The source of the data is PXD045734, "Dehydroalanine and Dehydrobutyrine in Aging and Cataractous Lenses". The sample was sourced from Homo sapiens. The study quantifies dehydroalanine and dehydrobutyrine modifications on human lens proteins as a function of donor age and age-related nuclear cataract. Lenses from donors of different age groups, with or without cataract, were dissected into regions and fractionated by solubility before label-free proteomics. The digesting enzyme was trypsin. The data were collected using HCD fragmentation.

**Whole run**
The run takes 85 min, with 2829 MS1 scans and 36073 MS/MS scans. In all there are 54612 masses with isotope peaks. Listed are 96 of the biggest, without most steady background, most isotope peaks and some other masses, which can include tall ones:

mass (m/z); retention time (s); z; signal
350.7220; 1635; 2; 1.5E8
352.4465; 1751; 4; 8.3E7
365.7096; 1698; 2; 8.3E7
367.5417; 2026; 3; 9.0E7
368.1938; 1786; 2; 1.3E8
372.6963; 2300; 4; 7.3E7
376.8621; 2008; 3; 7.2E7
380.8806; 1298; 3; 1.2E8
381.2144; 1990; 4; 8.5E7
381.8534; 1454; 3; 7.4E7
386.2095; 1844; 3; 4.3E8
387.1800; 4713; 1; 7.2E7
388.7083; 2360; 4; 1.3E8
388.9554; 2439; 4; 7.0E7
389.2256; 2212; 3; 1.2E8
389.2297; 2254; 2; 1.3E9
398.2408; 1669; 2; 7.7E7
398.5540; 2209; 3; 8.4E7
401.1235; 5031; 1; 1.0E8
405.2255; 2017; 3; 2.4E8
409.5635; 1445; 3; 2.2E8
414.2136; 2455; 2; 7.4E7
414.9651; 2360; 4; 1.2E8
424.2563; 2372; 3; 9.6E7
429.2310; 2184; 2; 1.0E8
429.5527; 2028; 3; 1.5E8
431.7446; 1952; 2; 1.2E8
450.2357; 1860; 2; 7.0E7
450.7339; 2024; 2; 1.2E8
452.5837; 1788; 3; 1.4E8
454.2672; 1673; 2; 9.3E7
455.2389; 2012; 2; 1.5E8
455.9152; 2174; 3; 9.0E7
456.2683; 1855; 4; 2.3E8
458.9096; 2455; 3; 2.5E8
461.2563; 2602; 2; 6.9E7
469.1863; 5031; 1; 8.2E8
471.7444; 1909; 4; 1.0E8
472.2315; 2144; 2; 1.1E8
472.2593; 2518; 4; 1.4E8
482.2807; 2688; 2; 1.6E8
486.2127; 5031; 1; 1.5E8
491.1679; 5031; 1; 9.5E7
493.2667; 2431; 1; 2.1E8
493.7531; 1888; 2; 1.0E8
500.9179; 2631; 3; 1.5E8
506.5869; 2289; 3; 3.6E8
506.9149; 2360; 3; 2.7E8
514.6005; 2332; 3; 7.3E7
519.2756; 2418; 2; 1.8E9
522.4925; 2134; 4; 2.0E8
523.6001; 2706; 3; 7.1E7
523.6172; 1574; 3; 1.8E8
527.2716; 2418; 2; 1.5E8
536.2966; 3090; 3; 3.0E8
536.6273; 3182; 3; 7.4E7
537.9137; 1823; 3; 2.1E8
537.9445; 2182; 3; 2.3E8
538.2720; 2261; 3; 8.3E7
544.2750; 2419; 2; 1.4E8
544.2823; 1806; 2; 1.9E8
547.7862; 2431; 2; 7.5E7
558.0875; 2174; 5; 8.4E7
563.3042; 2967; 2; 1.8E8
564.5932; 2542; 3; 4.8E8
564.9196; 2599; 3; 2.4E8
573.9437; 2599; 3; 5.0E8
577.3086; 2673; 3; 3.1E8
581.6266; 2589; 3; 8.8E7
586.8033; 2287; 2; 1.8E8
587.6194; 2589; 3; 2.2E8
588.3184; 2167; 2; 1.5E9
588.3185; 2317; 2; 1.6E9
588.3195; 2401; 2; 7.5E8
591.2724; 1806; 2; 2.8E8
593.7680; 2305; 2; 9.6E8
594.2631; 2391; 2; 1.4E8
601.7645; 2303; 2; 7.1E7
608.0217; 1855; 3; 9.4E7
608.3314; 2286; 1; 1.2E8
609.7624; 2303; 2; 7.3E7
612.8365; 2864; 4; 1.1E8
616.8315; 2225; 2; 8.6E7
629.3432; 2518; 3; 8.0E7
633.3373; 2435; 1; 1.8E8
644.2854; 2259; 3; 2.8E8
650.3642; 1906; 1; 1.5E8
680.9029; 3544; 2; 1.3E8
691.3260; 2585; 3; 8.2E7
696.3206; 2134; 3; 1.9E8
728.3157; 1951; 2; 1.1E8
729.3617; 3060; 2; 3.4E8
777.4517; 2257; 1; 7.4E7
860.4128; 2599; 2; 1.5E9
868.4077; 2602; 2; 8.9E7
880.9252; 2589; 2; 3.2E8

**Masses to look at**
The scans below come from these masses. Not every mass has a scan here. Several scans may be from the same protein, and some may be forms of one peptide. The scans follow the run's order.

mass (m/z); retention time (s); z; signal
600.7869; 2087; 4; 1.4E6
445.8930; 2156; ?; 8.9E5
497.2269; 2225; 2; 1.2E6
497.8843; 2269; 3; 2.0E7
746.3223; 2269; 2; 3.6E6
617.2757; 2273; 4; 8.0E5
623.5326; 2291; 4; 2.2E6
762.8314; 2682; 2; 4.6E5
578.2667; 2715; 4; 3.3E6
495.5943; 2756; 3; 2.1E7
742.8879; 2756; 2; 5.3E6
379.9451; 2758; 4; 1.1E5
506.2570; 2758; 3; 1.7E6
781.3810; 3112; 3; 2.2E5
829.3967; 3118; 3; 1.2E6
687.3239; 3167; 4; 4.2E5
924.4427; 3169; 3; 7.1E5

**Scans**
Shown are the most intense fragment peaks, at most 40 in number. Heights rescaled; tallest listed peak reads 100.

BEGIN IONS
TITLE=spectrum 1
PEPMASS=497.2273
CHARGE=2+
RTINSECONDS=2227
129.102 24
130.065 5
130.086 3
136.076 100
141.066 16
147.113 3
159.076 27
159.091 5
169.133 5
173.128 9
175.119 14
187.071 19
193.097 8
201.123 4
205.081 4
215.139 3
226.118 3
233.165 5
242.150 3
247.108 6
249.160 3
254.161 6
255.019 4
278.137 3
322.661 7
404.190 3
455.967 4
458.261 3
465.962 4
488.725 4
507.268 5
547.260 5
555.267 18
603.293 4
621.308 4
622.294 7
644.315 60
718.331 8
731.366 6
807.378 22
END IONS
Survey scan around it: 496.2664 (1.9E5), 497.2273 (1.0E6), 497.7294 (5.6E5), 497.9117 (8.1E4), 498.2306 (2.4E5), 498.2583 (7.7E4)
Peptide candidates:
1. GEYPRWDA: very strong, 98%
Protein: Beta-crystallin A3 (CRYBA1, P05813)
Assigned peaks: {"y2+ +DA": 205.081, "y4+ +RW": 547.260, "y5+ +P": 644.315, "y5++": 322.661, "y6+ +Y": 807.378, "y6++": 404.190, "b2+ +GE": 187.071, "b5+ +YPR": 603.293, "a2+": 159.076, "internal-PR": 254.161, "internal-PRWD": 555.267, "imm. Y": 136.076, "imm. W": 159.091}

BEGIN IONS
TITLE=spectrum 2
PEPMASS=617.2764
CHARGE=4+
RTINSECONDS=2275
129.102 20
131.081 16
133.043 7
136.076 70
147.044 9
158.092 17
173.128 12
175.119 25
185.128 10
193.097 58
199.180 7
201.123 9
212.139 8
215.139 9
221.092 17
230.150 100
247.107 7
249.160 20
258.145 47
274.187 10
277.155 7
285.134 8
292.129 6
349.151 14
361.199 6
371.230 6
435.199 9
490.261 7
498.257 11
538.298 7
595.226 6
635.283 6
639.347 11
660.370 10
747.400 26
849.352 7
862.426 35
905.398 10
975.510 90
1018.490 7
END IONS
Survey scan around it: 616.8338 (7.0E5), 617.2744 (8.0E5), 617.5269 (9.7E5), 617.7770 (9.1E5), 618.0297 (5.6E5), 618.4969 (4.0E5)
Peptide candidates: unidentified

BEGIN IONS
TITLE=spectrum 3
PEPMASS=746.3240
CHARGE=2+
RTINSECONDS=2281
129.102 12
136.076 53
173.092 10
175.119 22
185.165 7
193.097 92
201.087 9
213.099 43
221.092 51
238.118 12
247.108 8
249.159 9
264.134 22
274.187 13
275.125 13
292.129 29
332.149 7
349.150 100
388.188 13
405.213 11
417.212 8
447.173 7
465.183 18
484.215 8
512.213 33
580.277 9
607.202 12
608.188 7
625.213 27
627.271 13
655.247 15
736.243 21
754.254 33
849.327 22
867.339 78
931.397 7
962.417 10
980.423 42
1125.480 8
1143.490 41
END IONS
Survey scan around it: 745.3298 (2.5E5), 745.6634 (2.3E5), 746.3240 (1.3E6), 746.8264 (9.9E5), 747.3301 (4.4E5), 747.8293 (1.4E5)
Peptide candidates:
1. GYQYILEC(+57.02)DHHG: very strong, 99%
Protein: Beta-crystallin A3 (CRYBA1, P05813)
Assigned peaks: {"y2+ +HG": 213.099, "y4+ +DH": 465.183, "y5+ +C(+57.02)": 625.213, "y6+ +E": 754.254, "y7+ +L": 867.339, "y8+ +I": 980.423, "y9+ +Y": 1143.490, "b2+ +GY": 221.092, "b3+ +Q": 349.150, "b4+ +Y": 512.213, "y4-H2O+": 447.173, "y5-H2O+": 607.202, "y6-H2O+": 736.243, "y7-H2O+": 849.327, "y8-H2O+": 962.417, "y9-H2O+": 1125.480, "y10-H2O++": 627.271, "a2+": 193.097, "a4+": 484.215, "internal-YQ-CO": 264.134, "internal-HH": 275.125, "internal-YQ": 292.129, "internal-QYI": 405.213, "imm. Y": 136.076}

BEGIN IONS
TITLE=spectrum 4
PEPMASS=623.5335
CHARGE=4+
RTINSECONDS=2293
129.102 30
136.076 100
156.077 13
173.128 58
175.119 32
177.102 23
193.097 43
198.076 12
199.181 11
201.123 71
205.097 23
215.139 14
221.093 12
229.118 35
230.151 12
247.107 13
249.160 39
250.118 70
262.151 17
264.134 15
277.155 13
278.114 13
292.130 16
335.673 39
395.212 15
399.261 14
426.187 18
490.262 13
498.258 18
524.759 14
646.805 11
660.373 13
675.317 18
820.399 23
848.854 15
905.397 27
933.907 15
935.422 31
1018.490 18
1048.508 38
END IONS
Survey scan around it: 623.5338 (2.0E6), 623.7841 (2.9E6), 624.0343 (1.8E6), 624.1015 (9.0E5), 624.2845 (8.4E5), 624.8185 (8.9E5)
Peptide candidates: none found

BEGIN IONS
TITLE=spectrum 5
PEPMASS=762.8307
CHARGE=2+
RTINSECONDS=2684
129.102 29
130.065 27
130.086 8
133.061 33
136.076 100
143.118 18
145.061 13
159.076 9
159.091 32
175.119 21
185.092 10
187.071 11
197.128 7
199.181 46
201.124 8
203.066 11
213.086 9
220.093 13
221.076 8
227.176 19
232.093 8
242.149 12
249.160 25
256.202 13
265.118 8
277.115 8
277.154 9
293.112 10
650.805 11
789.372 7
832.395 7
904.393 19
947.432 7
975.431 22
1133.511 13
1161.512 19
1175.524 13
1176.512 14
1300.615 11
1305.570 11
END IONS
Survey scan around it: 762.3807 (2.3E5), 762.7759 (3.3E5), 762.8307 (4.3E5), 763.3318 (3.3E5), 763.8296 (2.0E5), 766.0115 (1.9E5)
Peptide candidates:
1. GEYPRWDAWSGSN: very strong, 99%
Protein: Beta-crystallin A3 (CRYBA1, P05813)
Assigned peaks: {"y1+ +N": 133.061, "y2+ +S": 220.093, "y3+ +G": 277.115, "y10+": 1175.524, "b2+ +GE": 187.071, "b6+": 789.372, "b7+ +D": 904.393, "b8+ +A": 975.431, "b9+ +W": 1161.512, "b11+ +SG": 1305.570, "y2-NH3+": 203.066, "a2+": 159.076, "a8+": 947.432, "a9+": 1133.511, "internal-SG": 145.061, "internal-SGS": 232.093, "internal-EY-CO": 265.118, "internal-EY": 293.112, "imm. Y": 136.076, "imm. W": 159.091}

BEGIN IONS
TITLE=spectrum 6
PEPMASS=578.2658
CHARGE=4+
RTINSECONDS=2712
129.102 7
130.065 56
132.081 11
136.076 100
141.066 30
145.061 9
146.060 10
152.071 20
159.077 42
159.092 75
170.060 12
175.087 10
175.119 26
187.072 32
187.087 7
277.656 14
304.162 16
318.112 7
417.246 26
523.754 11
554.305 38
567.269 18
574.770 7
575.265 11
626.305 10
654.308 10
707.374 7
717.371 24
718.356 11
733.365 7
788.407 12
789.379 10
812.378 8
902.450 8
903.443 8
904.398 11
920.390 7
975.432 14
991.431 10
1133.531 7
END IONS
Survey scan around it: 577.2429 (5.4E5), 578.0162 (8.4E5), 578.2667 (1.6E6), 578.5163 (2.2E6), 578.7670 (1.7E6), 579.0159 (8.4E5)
Peptide candidates:
1. GEYPRWDAW(+15.99)SGSNAYHIER: weak, 50%
2. GEYPRW(+15.99)DAWSGSNAYHIER: very weak, 10%
3. GEYP(+15.99)RWDAWSGSNAYHIER: very weak, 10%
Positional isomers that this scan does not fully resolve.
Protein: Beta-crystallin A3 (CRYBA1, P05813), if the peptide is right
Assigned peaks, assuming the first: {"y1+ +R": 175.119, "y2+ +E": 304.162, "y3+ +I": 417.246, "y4+ +H": 554.305, "y4++": 277.656, "y5+ +Y": 717.371, "y6+ +A": 788.407, "y7+ +N": 902.450, "y9++ +GS": 523.754, "y10+ +S": 1133.531, "y10++": 567.269, "y16+++": 654.308, "b2+ +GE": 187.072, "b7+": 904.398, "b8+ +A": 975.432, "a2+": 159.077, "internal-SG": 145.061, "internal-PRWDA": 626.305, "imm. Y": 136.076, "imm. W": 159.092}

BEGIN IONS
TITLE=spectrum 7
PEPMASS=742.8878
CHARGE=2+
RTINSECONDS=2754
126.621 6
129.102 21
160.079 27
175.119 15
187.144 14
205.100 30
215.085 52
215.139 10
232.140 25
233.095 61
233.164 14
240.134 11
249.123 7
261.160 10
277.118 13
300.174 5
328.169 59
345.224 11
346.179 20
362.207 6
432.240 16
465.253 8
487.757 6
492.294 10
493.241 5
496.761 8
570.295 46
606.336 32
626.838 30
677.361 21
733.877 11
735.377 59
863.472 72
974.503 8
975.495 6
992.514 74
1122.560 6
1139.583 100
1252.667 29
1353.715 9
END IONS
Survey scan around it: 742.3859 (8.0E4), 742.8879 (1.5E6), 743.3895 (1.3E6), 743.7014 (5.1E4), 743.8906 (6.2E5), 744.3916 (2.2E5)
Peptide candidates:
1. MTIFEKENFIGR: very strong, 99%
Protein: Beta-crystallin A3 (CRYBA1, P05813)
Assigned peaks: {"y1+ +R": 175.119, "y2+ +G": 232.140, "y3+ +I": 345.224, "y4+ +F": 492.294, "y5+ +N": 606.336, "y6+ +E": 735.377, "y7+ +K": 863.472, "y7++": 432.240, "y8+ +E": 992.514, "y8++": 496.761, "y9+ +F": 1139.583, "y9++": 570.295, "y10+ +I": 1252.667, "y10++": 626.838, "y11+ +T": 1353.715, "y11++": 677.361, "b2+ +MT": 233.095, "b3+ +I": 346.179, "y8-H2O+": 974.503, "y8-NH3+": 975.495, "y8-H2O++": 487.757, "y9-NH3+": 1122.560, "b2-H2O+": 215.085, "b3-H2O+": 328.169, "a2+": 205.100, "p-H2O++": 733.877, "internal-TI-CO": 187.144, "internal-TI": 215.139, "internal-IF-CO": 233.164, "internal-FE-CO": 249.123, "internal-IF": 261.160, "internal-FE": 277.118, "internal-TIF": 362.207}

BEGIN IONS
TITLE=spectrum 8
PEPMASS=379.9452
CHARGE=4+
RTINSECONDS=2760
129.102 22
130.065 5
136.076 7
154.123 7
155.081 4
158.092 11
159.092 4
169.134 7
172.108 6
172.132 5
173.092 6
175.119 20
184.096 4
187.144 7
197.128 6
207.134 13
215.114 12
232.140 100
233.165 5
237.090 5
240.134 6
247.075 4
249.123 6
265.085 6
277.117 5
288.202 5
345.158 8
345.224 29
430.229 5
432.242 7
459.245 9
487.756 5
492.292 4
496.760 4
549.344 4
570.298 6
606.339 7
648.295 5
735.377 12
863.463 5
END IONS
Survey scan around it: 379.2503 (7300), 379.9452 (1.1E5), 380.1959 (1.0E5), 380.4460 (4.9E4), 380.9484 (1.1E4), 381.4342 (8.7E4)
Against scan 7, the neutral mass is about 31.99 Da heavier. Shared peaks include scan 7's y2+, y3+, y4+, y5+, y6+, y7++, y8++ and y9++. Shifted by that mass: that scan's b2+ to 265.085.
Peptide candidates:
1. M(+31.99)TIFEKENFIGR: strong, 85%
Protein: Beta-crystallin A3 (CRYBA1, P05813)
Assigned peaks: {"y1+ +R": 175.119, "y2+ +G": 232.140, "y3+ +I": 345.224, "y4+ +F": 492.292, "y5+ +N": 606.339, "y6+ +E": 735.377, "y7++ +K": 432.242, "y8++ +E": 496.760, "y9++ +F": 570.298, "b2+ +M(+31.99)T": 265.085, "y1-NH3+": 158.092, "y2-NH3+": 215.114, "y8-H2O++": 487.756, "b2-H2O+": 247.075, "a2+": 237.090, "internal-FE-CO": 249.123, "internal-FE": 277.117}

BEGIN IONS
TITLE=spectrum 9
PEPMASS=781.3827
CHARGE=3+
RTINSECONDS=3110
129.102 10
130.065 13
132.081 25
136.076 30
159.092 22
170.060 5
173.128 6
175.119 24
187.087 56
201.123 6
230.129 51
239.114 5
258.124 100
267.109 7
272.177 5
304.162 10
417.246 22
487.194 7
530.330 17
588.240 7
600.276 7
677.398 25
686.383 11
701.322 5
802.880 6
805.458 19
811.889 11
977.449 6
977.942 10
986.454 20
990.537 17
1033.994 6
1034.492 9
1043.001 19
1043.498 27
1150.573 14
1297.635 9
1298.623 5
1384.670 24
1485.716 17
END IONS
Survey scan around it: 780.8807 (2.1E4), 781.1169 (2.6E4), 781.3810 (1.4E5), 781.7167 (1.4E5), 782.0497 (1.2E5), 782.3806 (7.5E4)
Peptide candidates:
1. AWIGYEHTSFC(+57.02)GQQFILER: very strong, 98%
Protein: Beta-crystallin A3 (CRYBA1, P05813)
Assigned peaks: {"y1+ +R": 175.119, "y2+ +E": 304.162, "y3+ +L": 417.246, "y4+ +I": 530.330, "y5+ +F": 677.398, "y6+ +Q": 805.458, "y8+ +GQ": 990.537, "y9+ +C(+57.02)": 1150.573, "y10+ +F": 1297.635, "y11+ +S": 1384.670, "y12+ +T": 1485.716, "y13++ +H": 811.889, "y16++ +GYE": 986.454, "y17++ +I": 1043.001, "b2+ +AW": 258.124, "y13-H2O++": 802.880, "y16-H2O++": 977.449, "y16-NH3++": 977.942, "y17-H2O++": 1033.994, "y17-NH3++": 1034.492, "a2+": 230.129, "internal-HT": 239.114, "internal-EH": 267.109, "internal-GYEH": 487.194, "imm. Y": 136.076, "imm. W": 159.092, "y17++ M+1": 1043.498}

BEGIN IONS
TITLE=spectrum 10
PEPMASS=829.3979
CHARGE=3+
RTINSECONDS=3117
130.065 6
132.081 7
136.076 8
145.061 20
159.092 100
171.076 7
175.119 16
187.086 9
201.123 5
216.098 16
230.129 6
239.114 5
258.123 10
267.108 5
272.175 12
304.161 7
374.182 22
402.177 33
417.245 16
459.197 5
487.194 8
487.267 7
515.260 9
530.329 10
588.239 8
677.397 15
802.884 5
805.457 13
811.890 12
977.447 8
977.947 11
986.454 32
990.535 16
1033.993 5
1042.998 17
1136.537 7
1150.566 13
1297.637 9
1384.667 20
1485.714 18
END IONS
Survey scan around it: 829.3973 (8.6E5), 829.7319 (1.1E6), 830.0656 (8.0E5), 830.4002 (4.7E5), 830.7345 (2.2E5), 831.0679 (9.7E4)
Compared with scan 9, this peptide measures about 144.05 Da heavier. The peaks in common include that scan's y8+, y9+, y10+, y11+, y12+, y13++, y16++ and y17++. Moved by the same mass: that scan's b2+ to 402.177 (b4+ here).
Peptide candidates:
1. SGAWIGYEHTSFC(+57.02)GQQFILER: very strong, 99%
Protein: Beta-crystallin A3 (CRYBA1, P05813)
Assigned peaks: {"y1+ +R": 175.119, "y2+ +E": 304.161, "y3+ +L": 417.245, "y4+ +I": 530.329, "y5+ +F": 677.397, "y6+ +Q": 805.457, "y8+ +GQ": 990.535, "y9+ +C(+57.02)": 1150.566, "y10+ +F": 1297.637, "y11+ +S": 1384.667, "y12+ +T": 1485.714, "y13++ +H": 811.890, "y16++ +GYE": 986.454, "y17++ +I": 1042.998, "b2+ +SG": 145.061, "b3+ +A": 216.098, "b4+ +W": 402.177, "b5+ +I": 515.260, "y13-H2O++": 802.884, "y16-H2O++": 977.447, "y16-NH3++": 977.947, "y17-H2O++": 1033.993, "a4+": 374.182, "a5+": 487.267, "internal-AW-CO": 230.129, "internal-HT": 239.114, "internal-AW": 258.123, "internal-EH": 267.108, "internal-GYEH": 487.194, "imm. Y": 136.076, "imm. W": 159.092}

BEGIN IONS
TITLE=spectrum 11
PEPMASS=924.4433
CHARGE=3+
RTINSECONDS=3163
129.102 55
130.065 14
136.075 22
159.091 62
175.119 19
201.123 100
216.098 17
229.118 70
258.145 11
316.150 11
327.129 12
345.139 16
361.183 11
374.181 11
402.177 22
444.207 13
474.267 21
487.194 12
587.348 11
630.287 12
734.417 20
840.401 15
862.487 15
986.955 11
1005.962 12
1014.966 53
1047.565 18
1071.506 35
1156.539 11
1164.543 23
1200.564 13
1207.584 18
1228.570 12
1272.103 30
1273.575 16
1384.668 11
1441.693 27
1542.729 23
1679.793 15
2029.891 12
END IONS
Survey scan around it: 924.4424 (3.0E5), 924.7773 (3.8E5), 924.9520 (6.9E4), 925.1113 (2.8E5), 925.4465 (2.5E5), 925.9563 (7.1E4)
Peptide candidates:
1. VESGAWIGYEHTSFC(+57.02)GQQFILE(+57.02)R: strong, 90%
Protein: Beta-crystallin A3 (CRYBA1, P05813)
Assigned peaks: {"y1+ +R": 175.119, "y2+ +E(+57.02)": 361.183, "y3+ +L": 474.267, "y4+ +I": 587.348, "y5+ +F": 734.417, "y6+ +Q": 862.487, "y8+ +GQ": 1047.565, "y9+ +C(+57.02)": 1207.584, "y11+ +SF": 1441.693, "y12+ +T": 1542.729, "y13+ +H": 1679.793, "y13++": 840.401, "y16++ +GYE": 1014.966, "y17++ +I": 1071.506, "y18++ +W": 1164.543, "y20++ +GA": 1228.570, "y21++ +S": 1272.103, "b2+ +VE": 229.118, "b3+ +S": 316.150, "b5+ +GA": 444.207, "b6+ +W": 630.287, "y16-H2O++": 1005.962, "a2+": 201.123, "internal-SGA": 216.098, "internal-ESGA": 345.139, "internal-SGAW": 402.177, "internal-GYEH": 487.194, "imm. Y": 136.075, "imm. W": 159.091}

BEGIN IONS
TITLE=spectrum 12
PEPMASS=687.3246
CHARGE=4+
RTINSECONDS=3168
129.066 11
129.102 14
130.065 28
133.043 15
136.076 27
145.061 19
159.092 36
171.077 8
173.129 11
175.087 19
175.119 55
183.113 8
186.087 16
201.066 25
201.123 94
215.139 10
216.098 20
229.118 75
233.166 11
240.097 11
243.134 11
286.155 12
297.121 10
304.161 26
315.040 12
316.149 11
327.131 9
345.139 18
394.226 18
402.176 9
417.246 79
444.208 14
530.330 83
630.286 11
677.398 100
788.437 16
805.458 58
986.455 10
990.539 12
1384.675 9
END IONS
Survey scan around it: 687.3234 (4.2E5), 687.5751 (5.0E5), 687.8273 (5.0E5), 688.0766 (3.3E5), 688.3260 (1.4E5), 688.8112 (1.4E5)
Against scan 11, the neutral mass is about 25.04 Da lighter. The peaks in common include that scan's b2+, b3+, b5+ and y1+.
Peptide candidates:
1. VESGAW(+31.99)IGYEHTSFC(+57.02)GQQFILER: moderate, 70%
Protein: Beta-crystallin A3 (CRYBA1, P05813), if the peptide is right
Assigned peaks: {"y1+ +R": 175.119, "y2+ +E": 304.161, "y3+ +L": 417.246, "y4+ +I": 530.330, "y5+ +F": 677.398, "y6+ +Q": 805.458, "y8+ +GQ": 990.539, "y11+ +SFC(+57.02)": 1384.675, "y16++": 986.455, "b2+ +VE": 229.118, "b3+ +S": 316.149, "b5+ +GA": 444.208, "y6-NH3+": 788.437, "y6-H2O++": 394.226, "a2+": 201.123, "internal-GA": 129.066, "internal-SG": 145.061, "internal-GQ": 186.087, "internal-LE-CO": 215.139, "internal-SGA": 216.098, "internal-LE": 243.134, "internal-ESGA": 345.139, "imm. C(cam)": 133.043, "imm. Y": 136.076, "imm. W": 159.092}

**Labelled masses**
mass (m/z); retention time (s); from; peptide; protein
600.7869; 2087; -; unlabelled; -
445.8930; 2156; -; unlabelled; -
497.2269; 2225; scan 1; GEYPRWDA; CRYBA1
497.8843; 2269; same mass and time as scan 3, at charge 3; GYQYILEC(+57.02)DHHG; CRYBA1
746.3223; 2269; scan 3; GYQYILEC(+57.02)DHHG; CRYBA1
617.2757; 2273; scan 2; unlabelled; -
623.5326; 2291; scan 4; unlabelled; -
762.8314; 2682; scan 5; GEYPRWDAWSGSN; CRYBA1
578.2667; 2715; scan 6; GEYPRWDAW(+15.99)SGSNAYHIER (only a guess); CRYBA1, if the peptide is right
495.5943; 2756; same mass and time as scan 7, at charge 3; MTIFEKENFIGR; CRYBA1
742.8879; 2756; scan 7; MTIFEKENFIGR; CRYBA1
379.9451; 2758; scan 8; M(+31.99)TIFEKENFIGR; CRYBA1
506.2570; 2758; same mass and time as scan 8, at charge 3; M(+31.99)TIFEKENFIGR; CRYBA1
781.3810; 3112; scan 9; AWIGYEHTSFC(+57.02)GQQFILER; CRYBA1
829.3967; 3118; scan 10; SGAWIGYEHTSFC(+57.02)GQQFILER; CRYBA1
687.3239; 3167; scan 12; VESGAW(+31.99)IGYEHTSFC(+57.02)GQQFILER (uncertain); CRYBA1, if the peptide is right
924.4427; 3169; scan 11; VESGAWIGYEHTSFC(+57.02)GQQFILE(+57.02)R; CRYBA1

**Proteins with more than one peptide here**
- Scans 1, 3, 5, 7, 8, 9, 10 and 11: 7 peptides of Beta-crystallin A3 (CRYBA1, P05813). These scans cover residues 68-103, 126-137 and 178-189 of its 215 residues. Scans 6 and 12 may belong here too.